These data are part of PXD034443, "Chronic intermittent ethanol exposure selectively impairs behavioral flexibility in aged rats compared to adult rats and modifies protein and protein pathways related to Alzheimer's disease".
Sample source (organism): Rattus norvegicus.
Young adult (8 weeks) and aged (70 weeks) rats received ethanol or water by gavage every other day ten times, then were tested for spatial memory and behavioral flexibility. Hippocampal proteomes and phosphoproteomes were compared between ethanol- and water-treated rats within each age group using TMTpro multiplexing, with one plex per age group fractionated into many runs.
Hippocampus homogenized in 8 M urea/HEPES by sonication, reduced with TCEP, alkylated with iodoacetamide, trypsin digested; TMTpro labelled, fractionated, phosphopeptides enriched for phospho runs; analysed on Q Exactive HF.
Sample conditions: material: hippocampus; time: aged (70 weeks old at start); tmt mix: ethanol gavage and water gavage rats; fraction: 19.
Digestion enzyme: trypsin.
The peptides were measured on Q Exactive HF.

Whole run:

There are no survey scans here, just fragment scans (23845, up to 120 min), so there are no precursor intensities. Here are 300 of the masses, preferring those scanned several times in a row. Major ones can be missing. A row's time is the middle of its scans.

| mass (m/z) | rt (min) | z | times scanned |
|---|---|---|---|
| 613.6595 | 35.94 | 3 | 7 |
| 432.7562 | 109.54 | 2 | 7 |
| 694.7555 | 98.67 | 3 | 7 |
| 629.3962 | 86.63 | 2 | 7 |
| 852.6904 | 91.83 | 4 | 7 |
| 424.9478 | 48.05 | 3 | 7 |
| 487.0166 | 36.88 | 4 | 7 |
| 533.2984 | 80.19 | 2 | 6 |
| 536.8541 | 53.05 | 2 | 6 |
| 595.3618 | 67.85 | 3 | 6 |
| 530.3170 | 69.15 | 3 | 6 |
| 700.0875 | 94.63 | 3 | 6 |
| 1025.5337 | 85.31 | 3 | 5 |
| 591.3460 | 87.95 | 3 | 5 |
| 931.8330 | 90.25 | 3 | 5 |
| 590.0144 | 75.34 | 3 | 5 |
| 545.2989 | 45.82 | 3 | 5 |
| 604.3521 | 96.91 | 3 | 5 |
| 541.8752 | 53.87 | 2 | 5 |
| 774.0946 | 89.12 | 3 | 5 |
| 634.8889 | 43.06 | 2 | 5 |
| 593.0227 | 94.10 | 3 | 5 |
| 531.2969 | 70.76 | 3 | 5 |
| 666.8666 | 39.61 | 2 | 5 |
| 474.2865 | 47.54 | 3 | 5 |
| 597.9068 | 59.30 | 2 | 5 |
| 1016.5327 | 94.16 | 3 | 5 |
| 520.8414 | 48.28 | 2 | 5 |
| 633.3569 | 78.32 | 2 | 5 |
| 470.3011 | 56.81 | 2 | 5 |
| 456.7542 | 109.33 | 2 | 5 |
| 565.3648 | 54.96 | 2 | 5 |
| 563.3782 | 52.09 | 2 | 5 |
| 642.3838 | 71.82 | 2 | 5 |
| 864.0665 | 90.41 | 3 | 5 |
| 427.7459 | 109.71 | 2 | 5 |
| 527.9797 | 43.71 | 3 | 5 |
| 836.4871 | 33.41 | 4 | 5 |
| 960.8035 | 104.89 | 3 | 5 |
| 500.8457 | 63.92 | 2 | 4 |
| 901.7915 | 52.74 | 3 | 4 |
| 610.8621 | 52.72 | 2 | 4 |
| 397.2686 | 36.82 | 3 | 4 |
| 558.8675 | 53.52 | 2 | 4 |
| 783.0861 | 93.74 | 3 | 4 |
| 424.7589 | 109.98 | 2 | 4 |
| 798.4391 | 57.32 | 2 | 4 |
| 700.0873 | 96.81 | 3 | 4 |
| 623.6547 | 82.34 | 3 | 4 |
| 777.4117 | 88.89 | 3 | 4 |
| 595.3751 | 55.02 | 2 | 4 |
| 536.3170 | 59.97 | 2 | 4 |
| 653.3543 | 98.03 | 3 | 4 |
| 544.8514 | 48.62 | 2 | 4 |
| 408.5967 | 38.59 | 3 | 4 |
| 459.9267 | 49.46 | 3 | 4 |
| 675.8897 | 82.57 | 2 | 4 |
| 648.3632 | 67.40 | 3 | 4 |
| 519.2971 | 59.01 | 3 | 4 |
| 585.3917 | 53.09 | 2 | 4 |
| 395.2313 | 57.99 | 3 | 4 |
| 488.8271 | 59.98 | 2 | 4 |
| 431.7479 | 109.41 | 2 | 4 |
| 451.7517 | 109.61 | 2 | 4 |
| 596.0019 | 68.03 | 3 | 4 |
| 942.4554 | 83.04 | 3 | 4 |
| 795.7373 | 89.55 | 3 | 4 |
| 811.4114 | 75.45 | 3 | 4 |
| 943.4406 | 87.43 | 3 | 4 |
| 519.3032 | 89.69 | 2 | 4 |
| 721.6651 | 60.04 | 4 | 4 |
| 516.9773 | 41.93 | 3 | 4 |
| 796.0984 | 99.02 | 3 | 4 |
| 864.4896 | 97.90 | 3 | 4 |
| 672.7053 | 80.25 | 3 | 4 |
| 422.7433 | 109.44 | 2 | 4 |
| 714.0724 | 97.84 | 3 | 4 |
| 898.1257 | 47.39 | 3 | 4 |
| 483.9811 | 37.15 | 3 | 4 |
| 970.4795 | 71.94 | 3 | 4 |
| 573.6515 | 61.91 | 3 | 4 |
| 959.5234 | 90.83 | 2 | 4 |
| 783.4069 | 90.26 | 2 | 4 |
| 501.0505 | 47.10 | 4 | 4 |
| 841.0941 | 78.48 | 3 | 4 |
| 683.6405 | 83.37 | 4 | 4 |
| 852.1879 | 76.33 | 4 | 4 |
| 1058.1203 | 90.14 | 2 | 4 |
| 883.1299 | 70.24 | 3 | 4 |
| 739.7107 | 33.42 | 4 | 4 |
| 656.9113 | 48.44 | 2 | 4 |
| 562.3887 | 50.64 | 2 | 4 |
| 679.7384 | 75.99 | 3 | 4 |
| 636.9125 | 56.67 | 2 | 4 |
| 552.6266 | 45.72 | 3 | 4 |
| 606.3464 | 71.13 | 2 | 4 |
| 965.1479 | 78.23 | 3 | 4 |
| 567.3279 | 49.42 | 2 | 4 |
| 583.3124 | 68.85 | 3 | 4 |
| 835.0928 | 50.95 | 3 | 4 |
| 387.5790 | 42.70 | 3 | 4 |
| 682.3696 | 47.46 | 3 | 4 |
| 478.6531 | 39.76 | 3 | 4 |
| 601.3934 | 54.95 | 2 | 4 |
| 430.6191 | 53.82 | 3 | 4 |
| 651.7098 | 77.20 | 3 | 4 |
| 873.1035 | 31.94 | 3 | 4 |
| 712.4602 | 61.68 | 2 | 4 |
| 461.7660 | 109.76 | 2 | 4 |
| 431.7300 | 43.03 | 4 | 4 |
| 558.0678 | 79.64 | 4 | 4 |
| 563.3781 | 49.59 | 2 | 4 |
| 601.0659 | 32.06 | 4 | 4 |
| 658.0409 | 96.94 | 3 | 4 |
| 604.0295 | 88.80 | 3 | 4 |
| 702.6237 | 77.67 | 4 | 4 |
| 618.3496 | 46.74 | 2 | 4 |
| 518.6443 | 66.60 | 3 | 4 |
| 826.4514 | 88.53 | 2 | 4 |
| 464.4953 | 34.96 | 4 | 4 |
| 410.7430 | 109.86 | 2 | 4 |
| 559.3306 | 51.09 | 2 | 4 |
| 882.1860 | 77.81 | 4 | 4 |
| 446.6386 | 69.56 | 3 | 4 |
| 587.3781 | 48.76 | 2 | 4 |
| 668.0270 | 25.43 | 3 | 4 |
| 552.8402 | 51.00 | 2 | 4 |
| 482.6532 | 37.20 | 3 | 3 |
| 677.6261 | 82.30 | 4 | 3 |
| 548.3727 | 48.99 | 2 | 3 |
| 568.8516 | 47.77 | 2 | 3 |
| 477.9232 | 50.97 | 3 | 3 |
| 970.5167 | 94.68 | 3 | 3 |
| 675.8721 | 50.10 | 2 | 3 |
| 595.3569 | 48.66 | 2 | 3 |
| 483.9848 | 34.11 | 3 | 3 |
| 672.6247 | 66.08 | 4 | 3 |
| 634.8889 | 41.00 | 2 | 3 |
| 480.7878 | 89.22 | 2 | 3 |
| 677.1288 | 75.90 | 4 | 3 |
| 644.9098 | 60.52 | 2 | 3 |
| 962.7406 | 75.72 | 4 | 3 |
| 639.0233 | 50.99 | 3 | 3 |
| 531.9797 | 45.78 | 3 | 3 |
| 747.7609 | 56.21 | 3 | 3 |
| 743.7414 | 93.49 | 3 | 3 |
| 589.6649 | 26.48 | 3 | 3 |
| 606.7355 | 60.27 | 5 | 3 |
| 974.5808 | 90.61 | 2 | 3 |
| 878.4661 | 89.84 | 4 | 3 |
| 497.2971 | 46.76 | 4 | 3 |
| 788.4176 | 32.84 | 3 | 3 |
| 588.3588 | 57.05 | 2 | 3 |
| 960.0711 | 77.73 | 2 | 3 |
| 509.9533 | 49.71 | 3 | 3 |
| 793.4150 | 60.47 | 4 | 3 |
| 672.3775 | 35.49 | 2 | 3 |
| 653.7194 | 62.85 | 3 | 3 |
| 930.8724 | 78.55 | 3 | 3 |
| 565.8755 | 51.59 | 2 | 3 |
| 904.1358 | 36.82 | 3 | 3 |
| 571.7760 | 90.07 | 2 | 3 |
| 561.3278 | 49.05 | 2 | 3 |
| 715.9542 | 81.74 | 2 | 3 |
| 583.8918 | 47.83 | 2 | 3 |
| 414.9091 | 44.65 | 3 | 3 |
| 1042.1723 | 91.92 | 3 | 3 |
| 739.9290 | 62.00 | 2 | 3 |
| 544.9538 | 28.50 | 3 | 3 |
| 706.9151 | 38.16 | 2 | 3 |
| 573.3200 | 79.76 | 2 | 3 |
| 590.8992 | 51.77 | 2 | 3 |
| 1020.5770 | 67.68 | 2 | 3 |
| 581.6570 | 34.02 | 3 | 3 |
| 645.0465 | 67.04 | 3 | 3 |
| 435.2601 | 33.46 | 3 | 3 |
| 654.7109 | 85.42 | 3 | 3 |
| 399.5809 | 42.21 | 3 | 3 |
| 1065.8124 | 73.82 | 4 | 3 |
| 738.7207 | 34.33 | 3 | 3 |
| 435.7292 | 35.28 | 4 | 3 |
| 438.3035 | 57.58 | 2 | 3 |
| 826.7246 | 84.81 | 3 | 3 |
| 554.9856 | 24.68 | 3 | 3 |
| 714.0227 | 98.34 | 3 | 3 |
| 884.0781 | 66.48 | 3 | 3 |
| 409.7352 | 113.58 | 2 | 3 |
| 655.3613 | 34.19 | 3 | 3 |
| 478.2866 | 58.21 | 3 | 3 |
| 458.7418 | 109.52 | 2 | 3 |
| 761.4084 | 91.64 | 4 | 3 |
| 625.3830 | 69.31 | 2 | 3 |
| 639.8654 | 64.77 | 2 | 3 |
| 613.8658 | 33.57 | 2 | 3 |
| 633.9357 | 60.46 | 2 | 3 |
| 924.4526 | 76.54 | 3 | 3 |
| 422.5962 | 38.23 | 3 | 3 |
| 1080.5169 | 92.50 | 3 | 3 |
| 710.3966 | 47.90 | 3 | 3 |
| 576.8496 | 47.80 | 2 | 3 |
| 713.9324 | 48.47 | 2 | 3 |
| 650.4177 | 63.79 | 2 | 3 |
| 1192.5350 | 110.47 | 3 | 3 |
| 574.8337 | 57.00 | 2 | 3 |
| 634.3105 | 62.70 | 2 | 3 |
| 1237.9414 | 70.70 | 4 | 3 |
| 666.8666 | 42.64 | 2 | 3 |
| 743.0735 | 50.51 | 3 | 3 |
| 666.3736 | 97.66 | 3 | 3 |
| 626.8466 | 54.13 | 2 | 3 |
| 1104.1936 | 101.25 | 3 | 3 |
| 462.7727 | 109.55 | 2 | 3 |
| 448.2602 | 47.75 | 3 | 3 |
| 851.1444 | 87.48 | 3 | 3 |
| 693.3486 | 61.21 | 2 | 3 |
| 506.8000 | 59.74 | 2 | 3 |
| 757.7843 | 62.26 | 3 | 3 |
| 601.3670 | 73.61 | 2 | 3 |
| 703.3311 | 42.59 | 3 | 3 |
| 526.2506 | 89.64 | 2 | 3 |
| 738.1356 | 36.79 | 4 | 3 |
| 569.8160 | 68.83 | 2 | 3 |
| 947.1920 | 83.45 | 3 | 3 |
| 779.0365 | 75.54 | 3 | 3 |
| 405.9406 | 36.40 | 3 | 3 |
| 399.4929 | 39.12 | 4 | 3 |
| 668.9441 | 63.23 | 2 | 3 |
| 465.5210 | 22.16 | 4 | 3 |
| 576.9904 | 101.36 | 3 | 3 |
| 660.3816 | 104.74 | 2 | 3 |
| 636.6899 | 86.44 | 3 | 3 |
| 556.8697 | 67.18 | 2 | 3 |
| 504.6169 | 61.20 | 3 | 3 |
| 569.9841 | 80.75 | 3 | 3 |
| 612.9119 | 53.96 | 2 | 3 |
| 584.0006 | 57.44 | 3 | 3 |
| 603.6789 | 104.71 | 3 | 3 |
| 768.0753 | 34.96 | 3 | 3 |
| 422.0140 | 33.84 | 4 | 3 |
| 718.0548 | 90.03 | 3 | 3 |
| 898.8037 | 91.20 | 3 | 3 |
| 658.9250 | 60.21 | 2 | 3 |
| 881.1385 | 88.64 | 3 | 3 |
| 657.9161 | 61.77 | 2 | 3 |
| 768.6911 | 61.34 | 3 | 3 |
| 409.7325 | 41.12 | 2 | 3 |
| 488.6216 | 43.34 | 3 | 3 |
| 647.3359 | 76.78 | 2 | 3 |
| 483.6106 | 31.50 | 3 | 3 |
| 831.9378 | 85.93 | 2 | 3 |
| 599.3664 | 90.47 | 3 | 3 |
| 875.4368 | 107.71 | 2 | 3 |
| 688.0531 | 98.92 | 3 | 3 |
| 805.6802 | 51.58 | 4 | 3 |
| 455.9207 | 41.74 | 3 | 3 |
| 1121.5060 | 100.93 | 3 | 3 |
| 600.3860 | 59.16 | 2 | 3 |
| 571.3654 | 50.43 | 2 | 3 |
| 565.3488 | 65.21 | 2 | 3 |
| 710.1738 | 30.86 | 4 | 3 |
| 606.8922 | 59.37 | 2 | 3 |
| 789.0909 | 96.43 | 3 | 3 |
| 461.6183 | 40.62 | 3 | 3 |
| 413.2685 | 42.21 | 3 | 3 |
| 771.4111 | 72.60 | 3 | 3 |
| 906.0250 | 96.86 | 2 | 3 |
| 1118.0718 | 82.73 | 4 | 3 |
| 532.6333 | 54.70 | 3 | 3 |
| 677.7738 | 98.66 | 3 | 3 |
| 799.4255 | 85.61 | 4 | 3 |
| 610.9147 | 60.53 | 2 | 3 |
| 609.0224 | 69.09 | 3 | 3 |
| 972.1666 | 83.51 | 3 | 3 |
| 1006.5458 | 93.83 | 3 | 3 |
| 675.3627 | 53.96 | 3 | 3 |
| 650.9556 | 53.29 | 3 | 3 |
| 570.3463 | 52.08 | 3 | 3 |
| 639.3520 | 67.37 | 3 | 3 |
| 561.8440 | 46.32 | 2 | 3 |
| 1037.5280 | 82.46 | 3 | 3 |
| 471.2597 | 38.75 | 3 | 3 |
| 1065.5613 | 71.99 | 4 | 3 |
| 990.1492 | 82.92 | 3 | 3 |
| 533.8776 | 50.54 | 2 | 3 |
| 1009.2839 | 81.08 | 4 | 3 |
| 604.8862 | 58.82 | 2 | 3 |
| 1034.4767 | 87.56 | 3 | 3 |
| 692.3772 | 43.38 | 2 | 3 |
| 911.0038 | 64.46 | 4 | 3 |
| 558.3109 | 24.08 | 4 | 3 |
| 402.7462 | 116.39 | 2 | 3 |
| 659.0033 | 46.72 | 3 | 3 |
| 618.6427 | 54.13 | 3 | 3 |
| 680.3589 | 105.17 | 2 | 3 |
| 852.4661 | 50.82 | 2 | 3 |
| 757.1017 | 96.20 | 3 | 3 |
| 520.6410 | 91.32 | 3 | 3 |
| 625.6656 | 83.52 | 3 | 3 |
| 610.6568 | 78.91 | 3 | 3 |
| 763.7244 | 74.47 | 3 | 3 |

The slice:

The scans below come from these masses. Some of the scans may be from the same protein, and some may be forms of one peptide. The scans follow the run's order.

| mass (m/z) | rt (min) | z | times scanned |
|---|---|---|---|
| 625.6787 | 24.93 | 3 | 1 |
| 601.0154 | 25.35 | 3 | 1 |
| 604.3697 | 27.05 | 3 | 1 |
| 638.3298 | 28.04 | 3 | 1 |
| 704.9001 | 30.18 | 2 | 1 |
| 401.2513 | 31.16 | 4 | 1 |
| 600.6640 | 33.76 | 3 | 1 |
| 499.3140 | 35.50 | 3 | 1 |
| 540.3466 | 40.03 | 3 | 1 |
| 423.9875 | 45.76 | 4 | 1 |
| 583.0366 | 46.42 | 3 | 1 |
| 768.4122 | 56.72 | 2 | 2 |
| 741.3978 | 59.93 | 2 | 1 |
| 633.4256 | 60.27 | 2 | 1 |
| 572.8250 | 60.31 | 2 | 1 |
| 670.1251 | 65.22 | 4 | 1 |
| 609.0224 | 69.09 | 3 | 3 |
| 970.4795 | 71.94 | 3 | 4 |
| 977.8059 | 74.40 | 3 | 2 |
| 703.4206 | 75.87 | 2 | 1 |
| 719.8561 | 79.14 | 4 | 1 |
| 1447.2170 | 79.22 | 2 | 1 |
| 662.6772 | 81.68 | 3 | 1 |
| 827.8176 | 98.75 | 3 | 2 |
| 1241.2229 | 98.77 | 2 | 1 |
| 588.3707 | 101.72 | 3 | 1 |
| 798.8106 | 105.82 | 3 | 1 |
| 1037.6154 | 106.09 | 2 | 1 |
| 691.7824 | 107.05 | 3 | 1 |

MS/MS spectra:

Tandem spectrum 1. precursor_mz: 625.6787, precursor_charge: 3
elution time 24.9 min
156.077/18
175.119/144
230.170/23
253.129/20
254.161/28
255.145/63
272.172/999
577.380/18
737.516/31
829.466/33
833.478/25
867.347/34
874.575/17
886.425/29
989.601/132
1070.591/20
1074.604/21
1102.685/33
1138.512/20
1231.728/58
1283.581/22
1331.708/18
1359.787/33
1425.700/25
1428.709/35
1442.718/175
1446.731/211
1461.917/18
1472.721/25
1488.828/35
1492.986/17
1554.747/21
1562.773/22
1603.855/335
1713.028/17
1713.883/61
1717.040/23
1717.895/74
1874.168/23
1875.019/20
Peak annotations: 175.119 [y1+], 272.172 [y2+], 886.425 [y7+], 1138.512 [y9+], 737.516 [b1+], 874.575 [b2+], 989.601 [b3+], 1102.685 [b4+], 1231.728 [b5+], 1359.787 [b6+], 1488.828 [b7+], 1603.855 [b8+], 254.161 [y2-H2O+], 255.145 [y2-NH3+], 1875.019 [p+]
ID: [+304.2071]-K[+304.2071]HDIEQEDPR, probability 99%
Source protein: Ankyrin repeat domain 13 family, member D (Predicted) (Ankrd13d, A6HYX0)

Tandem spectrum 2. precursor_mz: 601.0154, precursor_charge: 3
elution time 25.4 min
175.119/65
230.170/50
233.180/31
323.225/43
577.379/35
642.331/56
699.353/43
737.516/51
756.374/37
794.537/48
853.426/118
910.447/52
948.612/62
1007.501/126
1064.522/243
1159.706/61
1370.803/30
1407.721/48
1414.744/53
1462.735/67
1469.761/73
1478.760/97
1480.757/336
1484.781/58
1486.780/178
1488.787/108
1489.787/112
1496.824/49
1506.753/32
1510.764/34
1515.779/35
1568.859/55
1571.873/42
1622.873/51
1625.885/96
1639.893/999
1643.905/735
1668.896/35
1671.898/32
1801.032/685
Peak annotations: 175.119 [y1+], 642.331 [y8+], 699.353 [y9+], 756.374 [y10+], 853.426 [y11+], 910.447 [y12+], 1007.501 [y13+], 1064.522 [y14+], 737.516 [b1+], 794.537 [b2+], 948.612 [b4+], 1159.706 [b7+], 1370.803 [b10+], 1801.032 [p+]
ID: [+304.2071]-K[+304.2071]GPGPGGPGGAGGAR, probability 99%
Source protein: Neurogranin (Nrgn, Q04940)

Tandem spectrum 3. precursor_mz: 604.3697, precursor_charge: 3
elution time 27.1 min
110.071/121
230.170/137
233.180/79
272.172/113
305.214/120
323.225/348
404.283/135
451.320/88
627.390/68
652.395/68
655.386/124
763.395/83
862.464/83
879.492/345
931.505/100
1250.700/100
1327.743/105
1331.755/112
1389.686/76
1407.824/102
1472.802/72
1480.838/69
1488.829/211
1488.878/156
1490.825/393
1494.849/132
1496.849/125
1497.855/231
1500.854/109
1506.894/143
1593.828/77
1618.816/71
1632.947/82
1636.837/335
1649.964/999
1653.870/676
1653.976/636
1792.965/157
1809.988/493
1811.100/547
Peak annotations: 451.320 [y1+], 1407.824 [y7+], 404.283 [b1+], 655.386 [b3+], 627.390 [a3+], 1811.100 [p+], 110.071 [immonium H], 305.214 [whole tag]
ID: [+304.2071]-VNHK[+304.2071]TGDK[+304.2071], probability 35%
Source protein: Oxysterol-binding protein (Osbp, D4A9D8), if the peptide is right

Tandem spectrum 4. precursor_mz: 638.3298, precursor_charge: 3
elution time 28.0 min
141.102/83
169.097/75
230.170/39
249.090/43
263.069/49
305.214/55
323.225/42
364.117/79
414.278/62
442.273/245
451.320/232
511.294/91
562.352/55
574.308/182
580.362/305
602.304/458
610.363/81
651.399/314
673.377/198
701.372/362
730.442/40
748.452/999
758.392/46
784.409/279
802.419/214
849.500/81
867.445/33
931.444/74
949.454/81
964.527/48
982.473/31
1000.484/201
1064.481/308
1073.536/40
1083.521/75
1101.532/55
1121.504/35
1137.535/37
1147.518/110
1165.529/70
Peak annotations: 451.320 [y1+], 580.362 [y2+], 651.399 [y3+], 748.452 [y4+], 849.500 [y5+], 964.527 [y6+], 442.273 [b1+], 602.304 [b2+], 701.372 [b3+], 802.419 [b4+], 949.454 [b5+], 1064.481 [b6+], 1165.529 [b7+], 562.352 [y2-H2O+], 730.442 [y4-H2O+], 784.409 [b4-H2O+], 931.444 [b5-H2O+], 1000.484 [b6-CH4SO+], 1101.532 [b7-CH4SO+], 1147.518 [b7-H2O+], 414.278 [a1+], 574.308 [a2+], 673.377 [a3+], 1137.535 [a7+], 141.102 [PA-CO internal], 169.097 [PA internal], 249.090 [TM[+15.9949] internal], 263.069 [M[+15.9949]D internal], 364.117 [TM[+15.9949]D internal], 305.214 [whole tag]
ID: [+304.2071]-HC[+57.0215]VTM[+15.9949]DTPAEK[+304.2071], probability 99%
Source protein: Leucine-rich PPR motif-containing protein, mitochondrial (Lrpprc, Q5SGE0)

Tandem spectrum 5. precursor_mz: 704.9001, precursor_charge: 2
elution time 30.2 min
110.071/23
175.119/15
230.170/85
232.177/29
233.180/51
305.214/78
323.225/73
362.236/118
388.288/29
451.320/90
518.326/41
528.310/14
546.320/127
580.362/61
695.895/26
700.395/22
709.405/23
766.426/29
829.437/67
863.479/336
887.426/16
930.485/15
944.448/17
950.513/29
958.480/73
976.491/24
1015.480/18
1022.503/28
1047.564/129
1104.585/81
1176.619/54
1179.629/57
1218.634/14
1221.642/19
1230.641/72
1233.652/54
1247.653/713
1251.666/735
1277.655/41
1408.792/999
Peak annotations: 451.320 [y1+], 580.362 [y2+], 709.405 [y3+], 766.426 [y4+], 863.479 [y5+], 950.513 [y6+], 1047.564 [y7+], 362.236 [b1+], 546.320 [b3+], 700.395 [b5+], 829.437 [b6+], 958.480 [b7+], 528.310 [b3-H2O+], 518.326 [a3+], 930.485 [a7+], 695.895 [p-H2O++], 1408.792 [p+], 305.214 [whole tag]
ID: [+304.2071]-GPSPGEEK[+304.2071], probability 99%
Source protein: ARFGEF family member 3 (Arfgef3, A0A8I5ZMK5)

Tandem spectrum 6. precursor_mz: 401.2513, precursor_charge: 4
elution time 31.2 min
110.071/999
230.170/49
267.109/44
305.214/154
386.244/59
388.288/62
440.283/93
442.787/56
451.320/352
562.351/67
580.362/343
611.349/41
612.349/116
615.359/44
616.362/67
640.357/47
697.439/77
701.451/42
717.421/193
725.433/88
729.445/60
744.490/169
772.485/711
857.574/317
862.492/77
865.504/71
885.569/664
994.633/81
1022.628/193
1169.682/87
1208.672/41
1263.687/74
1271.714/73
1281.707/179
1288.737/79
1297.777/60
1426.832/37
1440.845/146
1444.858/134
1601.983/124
Peak annotations: 451.320 [y1+], 580.362 [y2+], 1022.628 [b6+], 562.351 [y2-H2O+], 994.633 [a6+], 1601.983 [p+], 305.214 [whole tag]
ID: [+304.2071]-ERLLLAEK[+304.2071] + a sodium ion in place of a proton (+21.982 Da) (site open), probability 90%
Source protein: Vacuolar protein-sorting-associated protein 36 (Vps36, P0C0A2)

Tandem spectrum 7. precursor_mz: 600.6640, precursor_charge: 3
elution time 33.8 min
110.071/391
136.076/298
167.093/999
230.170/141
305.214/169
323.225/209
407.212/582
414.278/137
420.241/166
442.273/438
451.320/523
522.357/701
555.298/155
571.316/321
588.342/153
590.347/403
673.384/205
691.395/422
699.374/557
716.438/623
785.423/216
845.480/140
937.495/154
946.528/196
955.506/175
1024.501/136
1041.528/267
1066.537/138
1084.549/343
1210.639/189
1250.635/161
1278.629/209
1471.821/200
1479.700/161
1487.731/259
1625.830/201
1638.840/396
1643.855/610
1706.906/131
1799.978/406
Peak annotations: 451.320 [y1+], 522.357 [y2+], 716.438 [y3+], 845.480 [y4+], 946.528 [y5+], 555.298 [y6++], 1210.639 [y7+], 420.241 [b1+], 590.347 [b3+], 691.395 [b4+], 955.506 [b6+], 1084.549 [b7+], 1278.629 [b8+], 673.384 [b4-H2O+], 937.495 [b6-H2O+], 1066.537 [b7-H2O+], 1250.635 [a8+], 1799.978 [p+], 110.071 [immonium H], 136.076 [immonium Y], 305.214 [whole tag]
ID: [+304.2071]-DAVTYTEH[+57.0215]AK[+304.2071], probability 90%
Source protein: Histone H4 (H4c2, P62804)

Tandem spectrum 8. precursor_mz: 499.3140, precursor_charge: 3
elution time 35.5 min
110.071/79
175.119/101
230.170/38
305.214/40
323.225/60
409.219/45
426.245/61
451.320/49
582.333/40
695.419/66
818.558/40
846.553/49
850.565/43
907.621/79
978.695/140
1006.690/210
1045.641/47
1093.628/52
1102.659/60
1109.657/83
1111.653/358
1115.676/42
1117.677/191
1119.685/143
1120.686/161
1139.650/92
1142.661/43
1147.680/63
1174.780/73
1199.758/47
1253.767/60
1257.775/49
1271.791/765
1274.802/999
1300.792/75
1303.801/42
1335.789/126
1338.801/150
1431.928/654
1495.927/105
Peak annotations: 175.119 [y1+], 907.621 [b3+], 1006.690 [b4+], 1174.780 [b6+], 426.245 [y4-CH4SO+], 582.333 [y6-CH4SO+], 695.419 [y7-CH4SO+], 1303.801 [b7-H2O+], 978.695 [a4+], 1495.927 [p+], 305.214 [whole tag]
ID: [+304.2071]-K[+304.2071]LGVPAM[+15.9949]R, probability 90%
Source protein: Microtubule-associated protein (Map4, A0A8I5ZRQ1)

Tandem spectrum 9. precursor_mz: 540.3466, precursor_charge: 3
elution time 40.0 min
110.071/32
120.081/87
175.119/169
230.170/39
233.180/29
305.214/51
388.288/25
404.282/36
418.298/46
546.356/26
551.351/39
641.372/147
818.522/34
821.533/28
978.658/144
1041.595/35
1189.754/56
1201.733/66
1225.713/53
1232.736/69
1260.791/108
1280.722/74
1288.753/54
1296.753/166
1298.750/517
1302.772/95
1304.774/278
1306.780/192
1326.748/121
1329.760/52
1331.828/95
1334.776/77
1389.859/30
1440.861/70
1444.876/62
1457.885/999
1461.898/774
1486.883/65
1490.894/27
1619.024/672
Peak annotations: 175.119 [y1+], 641.372 [y6+], 1201.733 [y8+], 418.298 [b1+], 546.356 [b2+], 978.658 [b3+], 1189.754 [b5+], 1260.791 [b6+], 1331.828 [b7+], 1619.024 [p+], 305.214 [whole tag]
ID: [+304.2071]-LQK[+304.2071]PNAAIR, probability 90%
Source protein: Hsc70-interacting protein (St13, P50503)

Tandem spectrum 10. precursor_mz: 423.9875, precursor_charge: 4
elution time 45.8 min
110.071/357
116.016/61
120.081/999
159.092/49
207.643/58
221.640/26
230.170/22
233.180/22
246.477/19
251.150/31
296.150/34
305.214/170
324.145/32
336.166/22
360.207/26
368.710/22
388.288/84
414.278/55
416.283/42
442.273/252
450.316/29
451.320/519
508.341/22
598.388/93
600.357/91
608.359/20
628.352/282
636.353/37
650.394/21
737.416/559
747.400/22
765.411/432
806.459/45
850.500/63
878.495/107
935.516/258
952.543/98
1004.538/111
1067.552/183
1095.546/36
Peak annotations: 451.320 [y1+], 598.388 [y2+], 442.273 [b1+], 221.640 [b1++], 628.352 [b2+], 765.411 [b3+], 878.495 [b4+], 935.516 [b5+], 1095.546 [b6+], 747.400 [b3-H2O+], 414.278 [a1+], 600.357 [a2+], 737.416 [a3+], 850.500 [a4+], 1067.552 [a6+], 251.150 [HL internal], 296.150 [WH-CO internal], 324.145 [WH internal], 110.071 [immonium H], 120.081 [immonium F], 159.092 [immonium W], 305.214 [whole tag]
ID: [+304.2071]-HWHLGC[+57.0215]FK[+304.2071], probability 99%
Source protein: Actin-binding LIM protein 2 (Ablim2, Q6KC51)

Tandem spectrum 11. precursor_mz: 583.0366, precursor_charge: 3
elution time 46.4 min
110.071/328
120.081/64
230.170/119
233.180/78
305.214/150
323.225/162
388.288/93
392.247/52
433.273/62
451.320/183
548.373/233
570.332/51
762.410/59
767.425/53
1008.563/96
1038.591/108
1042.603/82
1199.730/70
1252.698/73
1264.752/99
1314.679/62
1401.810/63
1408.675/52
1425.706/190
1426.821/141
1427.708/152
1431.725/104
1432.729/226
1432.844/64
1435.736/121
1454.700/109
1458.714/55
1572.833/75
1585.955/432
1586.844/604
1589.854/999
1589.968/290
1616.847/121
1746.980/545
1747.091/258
Peak annotations: 451.320 [y1+], 548.373 [y2+], 392.247 [b1+], 767.425 [b4+], 1199.730 [b5+], 1747.091 [p+], 120.081 [immonium F], 305.214 [whole tag]
ID: [+304.2071]-SVFEK[+304.2071]PK[+304.2071], probability 90%
Source protein: T-cell immunomodulatory protein (Itfg1, Q8R4E1)

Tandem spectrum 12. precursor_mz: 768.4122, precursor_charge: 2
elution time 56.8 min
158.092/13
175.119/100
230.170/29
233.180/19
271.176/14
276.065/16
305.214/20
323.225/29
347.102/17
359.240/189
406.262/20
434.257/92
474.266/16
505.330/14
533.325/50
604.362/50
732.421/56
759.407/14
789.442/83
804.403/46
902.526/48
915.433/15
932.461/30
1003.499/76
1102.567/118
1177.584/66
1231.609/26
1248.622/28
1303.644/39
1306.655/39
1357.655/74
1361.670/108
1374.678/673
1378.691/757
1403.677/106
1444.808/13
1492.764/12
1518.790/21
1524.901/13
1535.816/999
Peak annotations: 175.119 [y1+], 359.240 [y3+], 474.266 [y4+], 804.403 [y7+], 932.461 [y8+], 1003.499 [y9+], 1102.567 [y10+], 434.257 [b1+], 533.325 [b2+], 604.362 [b3+], 732.421 [b4+], 789.442 [b5+], 902.526 [b6+], 1177.584 [b8+], 1248.622 [b9+], 158.092 [y1-NH3+], 271.176 [y2-NH3+], 915.433 [y8-NH3+], 406.262 [a1+], 505.330 [a2+], 759.407 [p-H2O++], 1535.816 [p+], 347.102 [C[+57.0215]DA internal], 305.214 [whole tag]
ID: [+304.2071]-EVAQGLC[+57.0215]DAIR, probability 99%
Source protein: NAD(+) hydrolase SARM1 (Sarm1, D3ZUM2)

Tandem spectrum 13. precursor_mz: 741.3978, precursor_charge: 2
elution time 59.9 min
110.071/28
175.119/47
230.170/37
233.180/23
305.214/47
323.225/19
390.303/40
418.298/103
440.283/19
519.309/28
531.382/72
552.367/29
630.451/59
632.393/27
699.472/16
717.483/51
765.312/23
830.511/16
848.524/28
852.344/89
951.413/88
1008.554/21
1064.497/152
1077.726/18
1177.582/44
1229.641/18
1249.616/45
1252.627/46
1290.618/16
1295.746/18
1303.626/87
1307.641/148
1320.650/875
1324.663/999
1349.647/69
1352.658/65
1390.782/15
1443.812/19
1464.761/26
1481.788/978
Peak annotations: 175.119 [y1+], 765.312 [y6+], 852.344 [y7+], 951.413 [y8+], 1064.497 [y9+], 418.298 [b1+], 531.382 [b2+], 630.451 [b3+], 717.483 [b4+], 848.524 [b5+], 1008.554 [b6+], 699.472 [b4-H2O+], 830.511 [b5-H2O+], 390.303 [a1+], 1481.788 [p+], 305.214 [whole tag]
ID: [+304.2071]-LLVSMC[+57.0215]QGNR, probability 99%
Source protein: Annexin (Anxa7, F7F6D1)

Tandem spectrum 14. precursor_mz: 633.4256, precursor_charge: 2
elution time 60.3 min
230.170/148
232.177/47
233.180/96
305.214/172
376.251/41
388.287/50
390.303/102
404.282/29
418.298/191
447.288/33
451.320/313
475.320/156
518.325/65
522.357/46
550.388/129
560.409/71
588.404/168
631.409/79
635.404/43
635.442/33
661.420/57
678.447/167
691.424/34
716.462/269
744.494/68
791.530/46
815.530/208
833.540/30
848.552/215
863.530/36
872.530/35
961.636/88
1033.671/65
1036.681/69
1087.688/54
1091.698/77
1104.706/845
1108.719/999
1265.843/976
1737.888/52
Peak annotations: 451.320 [y1+], 522.357 [y2+], 635.442 [y3+], 791.530 [y5+], 404.282 [b1+], 475.320 [b2+], 631.409 [b4+], 744.494 [b5+], 815.530 [b6+], 1265.843 [p+], 305.214 [whole tag]
ID: [+304.2071]-VAGVLAK[+304.2071], probability 40%; or [+304.2071]-AAALLAK[+304.2071], probability 20%

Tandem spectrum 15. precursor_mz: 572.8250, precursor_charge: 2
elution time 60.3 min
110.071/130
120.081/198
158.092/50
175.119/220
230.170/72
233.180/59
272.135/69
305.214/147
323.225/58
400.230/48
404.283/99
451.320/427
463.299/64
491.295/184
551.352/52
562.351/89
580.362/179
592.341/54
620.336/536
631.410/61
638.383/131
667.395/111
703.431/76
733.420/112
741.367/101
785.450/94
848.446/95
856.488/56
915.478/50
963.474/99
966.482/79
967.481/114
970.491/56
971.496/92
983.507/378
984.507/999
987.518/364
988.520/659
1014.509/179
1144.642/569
Peak annotations: 175.119 [y1+], 741.367 [y6+], 404.283 [b1+], 551.352 [b2+], 638.383 [b3+], 785.450 [b4+], 856.488 [b5+], 158.092 [y1-NH3+], 272.135 [y2-NH3+], 1144.642 [p+], 120.081 [immonium F], 305.214 [whole tag]
ID: [+304.2071]-VFSFANR, probability 90%
Source protein: receptor protein serine/threonine kinase (Bmpr2, F1LQC5)

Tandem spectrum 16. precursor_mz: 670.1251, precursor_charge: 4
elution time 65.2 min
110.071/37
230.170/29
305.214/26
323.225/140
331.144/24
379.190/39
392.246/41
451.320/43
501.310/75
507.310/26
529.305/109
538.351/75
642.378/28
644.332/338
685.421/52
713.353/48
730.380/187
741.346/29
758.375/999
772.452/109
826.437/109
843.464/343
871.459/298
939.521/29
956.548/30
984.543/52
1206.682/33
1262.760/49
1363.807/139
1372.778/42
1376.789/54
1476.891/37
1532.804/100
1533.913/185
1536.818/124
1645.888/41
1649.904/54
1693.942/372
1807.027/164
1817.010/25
Peak annotations: nothing assigned
ID: unidentified

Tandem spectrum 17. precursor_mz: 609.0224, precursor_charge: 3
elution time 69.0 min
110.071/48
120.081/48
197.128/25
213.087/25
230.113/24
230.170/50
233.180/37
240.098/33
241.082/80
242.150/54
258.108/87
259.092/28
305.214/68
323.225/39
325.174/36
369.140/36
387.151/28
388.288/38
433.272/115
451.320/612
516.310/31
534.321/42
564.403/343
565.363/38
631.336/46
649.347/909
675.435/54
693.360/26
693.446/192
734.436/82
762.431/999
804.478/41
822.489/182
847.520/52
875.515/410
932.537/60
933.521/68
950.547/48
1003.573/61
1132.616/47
Peak annotations: 451.320 [y1+], 564.403 [y2+], 693.446 [y3+], 822.489 [y4+], 950.547 [y5+], 433.272 [b1+], 534.321 [b2+], 649.347 [b3+], 762.431 [b4+], 875.515 [b5+], 1003.573 [b6+], 1132.616 [b7+], 675.435 [y3-H2O+], 804.478 [y4-H2O+], 932.537 [y5-H2O+], 933.521 [y5-NH3+], 516.310 [b2-H2O+], 631.336 [b3-H2O+], 734.436 [a4+], 847.520 [a5+], 230.113 [QE-CO internal], 240.098 [QE-H2O internal], 241.082 [EE-H2O internal], 242.150 [LQ internal], 258.108 [QE internal], 259.092 [EE internal], 369.140 [QEE-H2O internal], 387.151 [QEE internal], 305.214 [whole tag]
ID: [+304.2071]-QTDLLQEELK[+304.2071], probability 99%
Source protein: LHFPL tetraspan subfamily member 4 protein (Lhfpl4, Q7TSY2)

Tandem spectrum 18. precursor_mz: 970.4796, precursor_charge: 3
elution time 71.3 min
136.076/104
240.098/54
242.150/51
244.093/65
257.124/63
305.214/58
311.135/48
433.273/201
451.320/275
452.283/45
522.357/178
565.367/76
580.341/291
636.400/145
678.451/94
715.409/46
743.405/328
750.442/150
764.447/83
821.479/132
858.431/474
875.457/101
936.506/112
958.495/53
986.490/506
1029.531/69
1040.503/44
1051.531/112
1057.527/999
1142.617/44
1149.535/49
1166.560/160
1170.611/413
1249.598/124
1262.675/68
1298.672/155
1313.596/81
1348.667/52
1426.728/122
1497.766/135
Peak annotations: 451.320 [y1+], 522.357 [y2+], 636.400 [y3+], 750.442 [y4+], 821.479 [y5+], 936.506 [y6+], 1051.531 [y7+], 1166.560 [y8+], 1313.596 [y9+], 433.273 [b1+], 580.341 [b2+], 743.405 [b3+], 858.431 [b4+], 986.490 [b5+], 1057.527 [b6+], 1170.611 [b7+], 1298.672 [b8+], 1426.728 [b9+], 1497.766 [b10+], 1149.535 [y8-NH3+], 1249.598 [y9-CH4SO+], 1348.667 [y10-CH4SO+], 1040.503 [b6-NH3+], 715.409 [a3+], 958.495 [a5+], 1029.531 [a6+], 1142.617 [a7+], 242.150 [LQ internal], 244.093 [DQ internal], 257.124 [QQ internal], 136.076 [immonium Y], 305.214 [whole tag]
ID: [+304.2071]-QFYDQALQQAVM[+15.9949]DDDANNAK[+304.2071], probability 99%
Source protein: CD81 antigen (Cd81, Q62745)

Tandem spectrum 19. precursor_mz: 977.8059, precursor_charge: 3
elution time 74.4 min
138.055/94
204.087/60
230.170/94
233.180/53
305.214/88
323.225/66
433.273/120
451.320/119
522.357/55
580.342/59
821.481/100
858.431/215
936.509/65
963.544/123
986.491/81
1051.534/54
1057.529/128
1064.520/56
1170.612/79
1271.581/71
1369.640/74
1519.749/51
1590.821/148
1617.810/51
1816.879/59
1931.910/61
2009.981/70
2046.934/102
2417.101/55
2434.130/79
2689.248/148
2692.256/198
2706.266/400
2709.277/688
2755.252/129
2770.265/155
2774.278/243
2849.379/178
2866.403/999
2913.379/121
Against scan 18, the neutral mass is about 21.98 Da heavier. Shared peaks include scan 18's b5+, b6+, b7+, y1+, y2+, y5+, y6+ and y7+.
Peak annotations: 451.320 [y1+], 522.357 [y2+], 821.481 [y5+], 936.509 [y6+], 1051.534 [y7+], 433.273 [b1+], 580.342 [b2+], 858.431 [b4+], 986.491 [b5+], 1057.529 [b6+], 1170.612 [b7+], 1271.581 [y9-CH4SO+], 2009.981 [y16-CH4SO+], 1816.879 [b13-CH4SO+], 1931.910 [b14-CH4SO+], 2046.934 [b15-CH4SO+], 2417.101 [b19-CH4SO+], 305.214 [whole tag]
ID: [+304.2071]-QFYDQALQQAVM[+15.9949]DDDANNAK[+304.2071] plus a sodium ion in place of a proton (+21.982 Da), site not determined, probability 90%
Source protein: CD81 antigen (Cd81, Q62745)

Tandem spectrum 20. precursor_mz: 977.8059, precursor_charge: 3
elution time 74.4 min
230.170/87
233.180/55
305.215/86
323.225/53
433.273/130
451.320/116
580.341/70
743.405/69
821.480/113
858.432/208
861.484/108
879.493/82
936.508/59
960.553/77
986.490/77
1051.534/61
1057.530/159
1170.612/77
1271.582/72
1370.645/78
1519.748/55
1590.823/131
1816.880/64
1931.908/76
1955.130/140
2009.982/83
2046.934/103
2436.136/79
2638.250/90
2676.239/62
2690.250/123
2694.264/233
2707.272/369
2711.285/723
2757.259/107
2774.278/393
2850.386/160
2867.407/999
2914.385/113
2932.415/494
The same precursor as scan 19 and at about the same time. Shared peaks include scan 19's b4+, b5+, b6+, b7+, y1+, y5+, y6+ and y7+.
Peak annotations: 451.320 [y1+], 821.480 [y5+], 936.508 [y6+], 1051.534 [y7+], 433.273 [b1+], 580.341 [b2+], 743.405 [b3+], 858.432 [b4+], 986.490 [b5+], 1057.530 [b6+], 1170.612 [b7+], 1271.582 [y9-CH4SO+], 1370.645 [y10-CH4SO+], 2009.982 [y16-CH4SO+], 1816.880 [b13-CH4SO+], 1931.908 [b14-CH4SO+], 2046.934 [b15-CH4SO+], 305.215 [whole tag]
ID: [+304.2071]-QFYDQALQQAVM[+15.9949]DDDANNAK[+304.2071] plus a sodium ion in place of a proton (+21.982 Da), site not determined, probability 90%
Source protein: CD81 antigen (Cd81, Q62745)

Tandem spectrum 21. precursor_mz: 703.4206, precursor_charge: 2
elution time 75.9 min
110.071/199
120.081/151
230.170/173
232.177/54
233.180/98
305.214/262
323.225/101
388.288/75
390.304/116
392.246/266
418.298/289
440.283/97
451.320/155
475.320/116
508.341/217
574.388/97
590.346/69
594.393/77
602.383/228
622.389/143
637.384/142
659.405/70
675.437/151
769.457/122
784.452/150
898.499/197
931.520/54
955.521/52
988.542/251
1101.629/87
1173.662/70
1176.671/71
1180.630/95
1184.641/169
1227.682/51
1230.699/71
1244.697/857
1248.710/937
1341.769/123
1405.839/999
Peak annotations: 451.320 [y1+], 508.341 [y2+], 637.384 [y3+], 784.452 [y4+], 931.520 [y5+], 988.542 [y6+], 418.298 [b1+], 475.320 [b2+], 622.389 [b3+], 769.457 [b4+], 898.499 [b5+], 955.521 [b6+], 390.304 [a1+], 594.393 [a3+], 1405.839 [p+], 120.081 [immonium F], 305.214 [whole tag]
ID: [+304.2071]-LGFFEGK[+304.2071], probability 99%
Source protein: Microtubule-associated protein (Map4, A0A8I5ZRQ1)

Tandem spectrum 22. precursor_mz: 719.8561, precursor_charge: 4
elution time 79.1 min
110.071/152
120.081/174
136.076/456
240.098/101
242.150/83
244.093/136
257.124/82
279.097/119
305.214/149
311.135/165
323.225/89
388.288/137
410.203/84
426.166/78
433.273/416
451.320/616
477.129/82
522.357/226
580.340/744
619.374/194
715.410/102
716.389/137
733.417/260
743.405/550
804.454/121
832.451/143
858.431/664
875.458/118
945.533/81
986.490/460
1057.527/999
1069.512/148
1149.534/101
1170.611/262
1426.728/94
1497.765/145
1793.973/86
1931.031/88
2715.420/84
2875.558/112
Against scan 18, the neutral mass is about 33.02 Da lighter. The peaks in common include scan 18's b4+, b5+, b6+, b7+, b9+, b10+, y1+ and y2+.
Peak annotations: 451.320 [y1+], 522.357 [y2+], 619.374 [y3+], 733.417 [y4+], 804.454 [y5+], 1149.534 [y8+], 433.273 [b1+], 580.340 [b2+], 743.405 [b3+], 858.431 [b4+], 986.490 [b5+], 1057.527 [b6+], 1170.611 [b7+], 1426.728 [b9+], 1497.765 [b10+], 716.389 [y4-NH3+], 715.410 [a3+], 242.150 [LQ internal], 244.093 [DQ internal], 257.124 [QQ internal], 279.097 [YD internal], 426.166 [FYD internal], 477.129 [MDDD internal], 120.081 [immonium F], 136.076 [immonium Y], 305.214 [whole tag]
ID: [+304.2071]-QFYDQALQQAVMDDDANN[-17.0265]AK[+304.2071], probability 65%; or [+304.2071]-QFYDQALQQAVMDDDAN[-17.0265]NAK[+304.2071], probability 10%
Source protein: CD81 antigen (Cd81, Q62745), if the peptide is right

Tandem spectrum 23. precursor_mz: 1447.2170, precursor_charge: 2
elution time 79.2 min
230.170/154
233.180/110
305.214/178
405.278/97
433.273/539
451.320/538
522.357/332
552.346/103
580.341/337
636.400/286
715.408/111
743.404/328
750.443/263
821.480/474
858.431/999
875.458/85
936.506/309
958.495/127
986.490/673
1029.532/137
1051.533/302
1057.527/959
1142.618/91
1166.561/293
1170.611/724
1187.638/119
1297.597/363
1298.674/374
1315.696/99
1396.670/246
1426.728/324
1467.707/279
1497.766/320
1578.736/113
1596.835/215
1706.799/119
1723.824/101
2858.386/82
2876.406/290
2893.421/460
Against scan 18, the neutral mass is about 16.00 Da lighter. The peaks in common include scan 18's y1+, y2+, y3+, y4+, y5+, y6+, y7+ and y8+. Shifted by that mass: that scan's y9+ to 1297.597.
Peak annotations: 451.320 [y1+], 522.357 [y2+], 636.400 [y3+], 750.443 [y4+], 821.480 [y5+], 936.506 [y6+], 1051.533 [y7+], 1166.561 [y8+], 1297.597 [y9+], 1396.670 [y10+], 1467.707 [y11+], 1723.824 [y13+], 433.273 [b1+], 580.341 [b2+], 743.404 [b3+], 858.431 [b4+], 986.490 [b5+], 1057.527 [b6+], 1170.611 [b7+], 1298.674 [b8+], 1426.728 [b9+], 1497.766 [b10+], 1596.835 [b11+], 1578.736 [y12-NH3+], 1706.799 [y13-NH3+], 405.278 [a1+], 552.346 [a2+], 715.408 [a3+], 958.495 [a5+], 1029.532 [a6+], 1142.618 [a7+], 2893.421 [p+], 305.214 [whole tag]
ID: [+304.2071]-QFYDQALQQAVMDDDANNAK[+304.2071], probability 99%
Source protein: CD81 antigen (Cd81, Q62745)

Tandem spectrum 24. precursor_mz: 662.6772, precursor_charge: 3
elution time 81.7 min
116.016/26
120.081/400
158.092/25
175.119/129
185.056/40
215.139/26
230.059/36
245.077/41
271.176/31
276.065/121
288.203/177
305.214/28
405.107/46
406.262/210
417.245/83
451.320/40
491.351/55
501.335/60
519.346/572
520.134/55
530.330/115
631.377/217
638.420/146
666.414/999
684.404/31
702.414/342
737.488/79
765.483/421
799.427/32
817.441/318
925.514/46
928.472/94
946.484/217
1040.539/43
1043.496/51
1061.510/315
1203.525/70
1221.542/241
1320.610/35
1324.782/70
Peak annotations: 175.119 [y1+], 288.203 [y2+], 417.245 [y3+], 530.330 [y4+], 631.377 [y5+], 702.414 [y6+], 817.441 [y7+], 946.484 [y8+], 1061.510 [y9+], 1221.542 [y10+], 1320.610 [y11+], 406.262 [b1+], 519.346 [b2+], 666.414 [b3+], 765.483 [b4+], 925.514 [b5+], 1040.539 [b6+], 158.092 [y1-NH3+], 271.176 [y2-NH3+], 684.404 [y6-H2O+], 799.427 [y7-H2O+], 928.472 [y8-H2O+], 1043.496 [y9-H2O+], 1203.525 [y10-H2O+], 501.335 [b2-H2O+], 491.351 [a2+], 638.420 [a3+], 737.488 [a4+], 215.139 [TL internal], 245.077 [DE internal], 276.065 [C[+57.0215]D internal], 405.107 [C[+57.0215]DE internal], 520.134 [C[+57.0215]DED internal], 120.081 [immonium F], 305.214 [whole tag]
ID: [+304.2071]-TIFVC[+57.0215]DEDATLELR, probability 99%
Source protein: Glucosamine-6-phosphate isomerase (Gnpda2, F7FL82)

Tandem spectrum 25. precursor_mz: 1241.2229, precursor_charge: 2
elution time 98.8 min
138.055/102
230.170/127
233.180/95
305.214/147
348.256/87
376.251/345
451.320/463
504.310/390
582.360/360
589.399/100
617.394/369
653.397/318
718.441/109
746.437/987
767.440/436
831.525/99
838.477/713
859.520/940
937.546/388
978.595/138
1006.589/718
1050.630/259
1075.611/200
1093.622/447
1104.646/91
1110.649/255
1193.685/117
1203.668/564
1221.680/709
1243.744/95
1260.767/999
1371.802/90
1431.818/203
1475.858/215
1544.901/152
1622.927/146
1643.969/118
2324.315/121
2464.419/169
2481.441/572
Peak annotations: 451.320 [y1+], 582.360 [y2+], 653.397 [y3+], 767.440 [y4+], 838.477 [y5+], 937.546 [y6+], 1050.630 [y7+], 1260.767 [y9+], 1475.858 [y11+], 1622.927 [y12+], 376.251 [b1+], 504.310 [b2+], 617.394 [b3+], 746.437 [b4+], 859.520 [b5+], 1006.589 [b6+], 1093.622 [b7+], 1221.680 [b8+], 1431.818 [b10+], 1544.901 [b11+], 1643.969 [b12+], 1243.744 [y9-NH3+], 1371.802 [y10-NH3+], 1075.611 [b7-H2O+], 1203.668 [b8-H2O+], 348.256 [a1+], 589.399 [a3+], 718.441 [a4+], 831.525 [a5+], 978.595 [a6+], 1193.685 [a8+], 2481.441 [p+], 305.214 [whole tag]
ID: [+304.2071]-AQLELFSQPLLVANAMK[+304.2071], probability 99%
Source protein: Hyccin PI4KA lipid kinase complex subunit 2 (Hycc2, A0ABK0LQQ4)

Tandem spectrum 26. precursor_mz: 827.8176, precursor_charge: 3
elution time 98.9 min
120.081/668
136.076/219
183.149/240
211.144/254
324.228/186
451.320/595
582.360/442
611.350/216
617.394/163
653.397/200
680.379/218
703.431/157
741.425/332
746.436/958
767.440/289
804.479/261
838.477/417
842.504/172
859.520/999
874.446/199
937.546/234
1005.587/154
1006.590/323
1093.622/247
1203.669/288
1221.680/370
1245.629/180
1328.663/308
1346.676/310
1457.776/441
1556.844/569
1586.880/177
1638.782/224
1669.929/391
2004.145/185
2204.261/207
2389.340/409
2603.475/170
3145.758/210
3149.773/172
Same neutral mass as scan 25, at another charge and at about the same time. Recurring here: scan 25's b7+, b8+, y1+, y2+, y3+, y4+, y5+ and y6+.
Peak annotations: 451.320 [y1+], 582.360 [y2+], 653.397 [y3+], 767.440 [y4+], 838.477 [y5+], 937.546 [y6+], 617.394 [b3+], 746.436 [b4+], 859.520 [b5+], 1006.590 [b6+], 1093.622 [b7+], 1221.680 [b8+], 1203.669 [b8-H2O+], 183.149 [PL-CO internal], 211.144 [PL internal], 324.228 [PLL internal], 120.081 [immonium F]
ID: [+304.2071]-AQLELFSQPLLVANAMK[+304.2071], probability 99%
Source protein: Hyccin PI4KA lipid kinase complex subunit 2 (Hycc2, A0ABK0LQQ4)

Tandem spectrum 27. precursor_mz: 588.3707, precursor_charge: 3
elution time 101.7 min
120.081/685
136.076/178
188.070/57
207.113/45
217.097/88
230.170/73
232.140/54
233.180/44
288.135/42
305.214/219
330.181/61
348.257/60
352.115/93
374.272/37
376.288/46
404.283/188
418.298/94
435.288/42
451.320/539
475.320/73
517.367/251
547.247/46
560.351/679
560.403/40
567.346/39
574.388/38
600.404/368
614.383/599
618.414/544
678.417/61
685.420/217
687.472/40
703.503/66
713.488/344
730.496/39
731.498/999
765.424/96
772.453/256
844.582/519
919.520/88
Peak annotations: 451.320 [y1+], 614.383 [y2+], 685.420 [y3+], 772.453 [y4+], 919.520 [y5+], 404.283 [b1+], 517.367 [b2+], 618.414 [b3+], 731.498 [b4+], 844.582 [b5+], 600.404 [b3-H2O+], 713.488 [b4-H2O+], 376.288 [a1+], 703.503 [a4+], 120.081 [immonium F], 136.076 [immonium Y], 305.214 [whole tag]
ID: [+304.2071]-VLTLLFSAYK[+304.2071], probability 99%
Source protein: NAD(+) hydrolase SARM1 (Sarm1, D3ZUM2)

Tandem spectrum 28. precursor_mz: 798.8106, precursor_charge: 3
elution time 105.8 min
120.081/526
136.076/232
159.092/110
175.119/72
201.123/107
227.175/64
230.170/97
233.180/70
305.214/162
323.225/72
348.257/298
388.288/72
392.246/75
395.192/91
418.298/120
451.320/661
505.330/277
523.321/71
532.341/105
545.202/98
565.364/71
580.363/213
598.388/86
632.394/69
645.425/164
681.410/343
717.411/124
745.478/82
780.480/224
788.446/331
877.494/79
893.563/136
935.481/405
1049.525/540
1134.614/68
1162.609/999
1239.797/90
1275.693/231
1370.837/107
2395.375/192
Peak annotations: 451.320 [y1+], 580.363 [y2+], 681.410 [y3+], 780.480 [y4+], 893.563 [y5+], 392.246 [b1+], 505.330 [b2+], 717.411 [b4+], 788.446 [b5+], 935.481 [b6+], 1049.525 [b7+], 1162.609 [b8+], 1275.693 [b9+], 1134.614 [a8+], 201.123 [VT internal], 227.175 [LI internal], 545.202 [PDAM[+15.9949]N internal], 305.214 [whole tag]
ID: [+304.2071]-SIPDAM[+15.9949]NLILLLVTEK[+304.2071], probability 99%
Source protein: Leucine-rich PPR motif-containing protein, mitochondrial (Lrpprc, Q5SGE0)

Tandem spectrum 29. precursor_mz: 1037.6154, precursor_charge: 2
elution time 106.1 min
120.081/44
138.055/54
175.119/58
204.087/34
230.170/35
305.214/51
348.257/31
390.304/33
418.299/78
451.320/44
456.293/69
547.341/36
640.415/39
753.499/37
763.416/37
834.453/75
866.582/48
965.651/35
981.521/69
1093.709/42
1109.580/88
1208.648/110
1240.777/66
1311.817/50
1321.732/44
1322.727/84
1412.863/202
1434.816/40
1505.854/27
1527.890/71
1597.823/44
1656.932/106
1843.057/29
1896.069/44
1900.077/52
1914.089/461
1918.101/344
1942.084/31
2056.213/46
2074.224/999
Peak annotations: 175.119 [y1+], 456.293 [y4+], 640.415 [y6+], 753.499 [y7+], 866.582 [y8+], 965.651 [y9+], 1093.709 [y10+], 1240.777 [y11+], 1311.817 [y12+], 1412.863 [y13+], 1527.890 [y14+], 1656.932 [y15+], 418.299 [b1+], 547.341 [b2+], 763.416 [b4+], 834.453 [b5+], 981.521 [b6+], 1109.580 [b7+], 1208.648 [b8+], 1321.732 [b9+], 1434.816 [b10+], 1505.854 [b11+], 390.304 [a1+], 2074.224 [p+], 120.081 [immonium F], 305.214 [whole tag]
ID: [+304.2071]-LEDTAFQVLLALPLAR, probability 99%
Source protein: Leucine-rich PPR motif-containing protein, mitochondrial (Lrpprc, Q5SGE0)

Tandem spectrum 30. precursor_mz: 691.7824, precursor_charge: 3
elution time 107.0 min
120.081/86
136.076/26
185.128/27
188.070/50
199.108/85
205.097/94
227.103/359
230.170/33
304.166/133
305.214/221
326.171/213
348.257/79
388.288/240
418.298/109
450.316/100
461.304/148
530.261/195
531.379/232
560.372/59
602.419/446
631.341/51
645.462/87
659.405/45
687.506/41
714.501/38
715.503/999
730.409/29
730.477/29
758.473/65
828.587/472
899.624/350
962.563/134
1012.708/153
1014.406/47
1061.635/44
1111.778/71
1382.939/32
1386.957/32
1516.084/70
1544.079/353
Peak annotations: 205.097 [y1+], 304.166 [y2+], 530.261 [y4+], 962.563 [y5+], 1061.635 [y6+], 418.298 [b1+], 531.379 [b2+], 602.419 [b3+], 715.503 [b4+], 828.587 [b5+], 899.624 [b6+], 1012.708 [b7+], 1111.778 [b8+], 1544.079 [b9+], 687.506 [a4+], 1516.084 [a9+], 185.128 [LA internal], 199.108 [PE-CO internal], 227.103 [PE internal], 326.171 [PEV internal], 645.462 [LVK[+304.2071] internal], 659.405 [K[+304.2071]PE internal], 758.473 [VK[+304.2071]PE internal], 305.214 [whole tag]
ID: [+304.2071]-LLALLALVK[+304.2071]PEVW, probability 99%
Source protein: Proteasome activator complex subunit 2 (Psme2, Q63798)

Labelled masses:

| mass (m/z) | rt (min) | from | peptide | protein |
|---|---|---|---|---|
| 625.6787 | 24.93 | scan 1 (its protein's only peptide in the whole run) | [+304.2071]-K[+304.2071]HDIEQEDPR | Ankrd13d (rests on one peptide) |
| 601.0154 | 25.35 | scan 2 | [+304.2071]-K[+304.2071]GPGPGGPGGAGGAR | Nrgn |
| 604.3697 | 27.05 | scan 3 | [+304.2071]-VNHK[+304.2071]TGDK[+304.2071] (only a guess) | Osbp, if the peptide is right |
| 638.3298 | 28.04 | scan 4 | [+304.2071]-HC[+57.0215]VTM[+15.9949]DTPAEK[+304.2071] | Lrpprc |
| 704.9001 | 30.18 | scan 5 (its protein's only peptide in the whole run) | [+304.2071]-GPSPGEEK[+304.2071] | Arfgef3 (rests on one peptide) |
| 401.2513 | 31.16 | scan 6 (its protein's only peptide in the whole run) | [+304.2071]-ERLLLAEK[+304.2071], carrying a sodium ion in place of a proton (+21.982 Da) at an undetermined site | Vps36 (rests on one peptide) |
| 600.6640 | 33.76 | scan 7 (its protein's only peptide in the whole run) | [+304.2071]-DAVTYTEH[+57.0215]AK[+304.2071] | H4c2 (rests on one peptide) |
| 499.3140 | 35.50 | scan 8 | [+304.2071]-K[+304.2071]LGVPAM[+15.9949]R | Map4 |
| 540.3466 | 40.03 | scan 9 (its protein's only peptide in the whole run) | [+304.2071]-LQK[+304.2071]PNAAIR | St13 (rests on one peptide) |
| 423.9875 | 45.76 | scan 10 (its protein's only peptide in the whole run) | [+304.2071]-HWHLGC[+57.0215]FK[+304.2071] | Ablim2 (rests on one peptide) |
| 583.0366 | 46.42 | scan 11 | [+304.2071]-SVFEK[+304.2071]PK[+304.2071] | Itfg1 |
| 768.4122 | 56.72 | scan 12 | [+304.2071]-EVAQGLC[+57.0215]DAIR | Sarm1 |
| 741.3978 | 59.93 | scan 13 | [+304.2071]-LLVSMC[+57.0215]QGNR | Anxa7 |
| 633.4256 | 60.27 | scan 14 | [+304.2071]-VAGVLAK[+304.2071] (only a guess) | - |
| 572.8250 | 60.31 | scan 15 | [+304.2071]-VFSFANR | Bmpr2 |
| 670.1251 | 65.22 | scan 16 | unknown | - |
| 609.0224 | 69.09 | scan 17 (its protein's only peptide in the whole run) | [+304.2071]-QTDLLQEELK[+304.2071] | Lhfpl4 (rests on one peptide) |
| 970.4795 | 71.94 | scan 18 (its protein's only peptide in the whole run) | [+304.2071]-QFYDQALQQAVM[+15.9949]DDDANNAK[+304.2071] | Cd81 (rests on one peptide) |
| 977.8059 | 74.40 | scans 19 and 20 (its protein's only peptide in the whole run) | [+304.2071]-QFYDQALQQAVM[+15.9949]DDDANNAK[+304.2071] and a sodium ion in place of a proton (+21.982 Da), position not fixed by the fragments | Cd81 (rests on one peptide) |
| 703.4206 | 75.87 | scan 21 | [+304.2071]-LGFFEGK[+304.2071] | Map4 |
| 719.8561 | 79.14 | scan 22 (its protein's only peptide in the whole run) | [+304.2071]-QFYDQALQQAVMDDDANN[-17.0265]AK[+304.2071] (uncertain) | Cd81, if the peptide is right (rests on one peptide) |
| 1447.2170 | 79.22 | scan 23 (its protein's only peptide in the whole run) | [+304.2071]-QFYDQALQQAVMDDDANNAK[+304.2071] | Cd81 (rests on one peptide) |
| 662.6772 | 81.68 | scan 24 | [+304.2071]-TIFVC[+57.0215]DEDATLELR | Gnpda2 |
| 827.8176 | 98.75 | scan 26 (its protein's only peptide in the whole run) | [+304.2071]-AQLELFSQPLLVANAMK[+304.2071] | Hycc2 (rests on one peptide) |
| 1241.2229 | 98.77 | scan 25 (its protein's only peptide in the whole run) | [+304.2071]-AQLELFSQPLLVANAMK[+304.2071] | Hycc2 (rests on one peptide) |
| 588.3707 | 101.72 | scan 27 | [+304.2071]-VLTLLFSAYK[+304.2071] | Sarm1 |
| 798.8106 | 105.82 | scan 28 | [+304.2071]-SIPDAM[+15.9949]NLILLLVTEK[+304.2071] | Lrpprc |
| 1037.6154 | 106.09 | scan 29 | [+304.2071]-LEDTAFQVLLALPLAR | Lrpprc |
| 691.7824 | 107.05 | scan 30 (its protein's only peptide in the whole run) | [+304.2071]-LLALLALVK[+304.2071]PEVW | Psme2 (rests on one peptide) |

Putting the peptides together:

- Scans 4, 28 and 29: 3 peptides of Leucine-rich PPR motif-containing protein, mitochondrial (Lrpprc, Q5SGE0). These scans cover residues 333-364 and 378-388 of its 1392 residues.
- Scans 8 and 21: 2 peptides of Microtubule-associated protein (Map4, A0A8I5ZRQ1). These scans cover residues 81-87 and 349-356 of its 904 residues.
- Scans 12 and 27: 2 peptides of NAD(+) hydrolase SARM1 (Sarm1, D3ZUM2). These scans cover residues 2-11 and 111-121 of its 724 residues.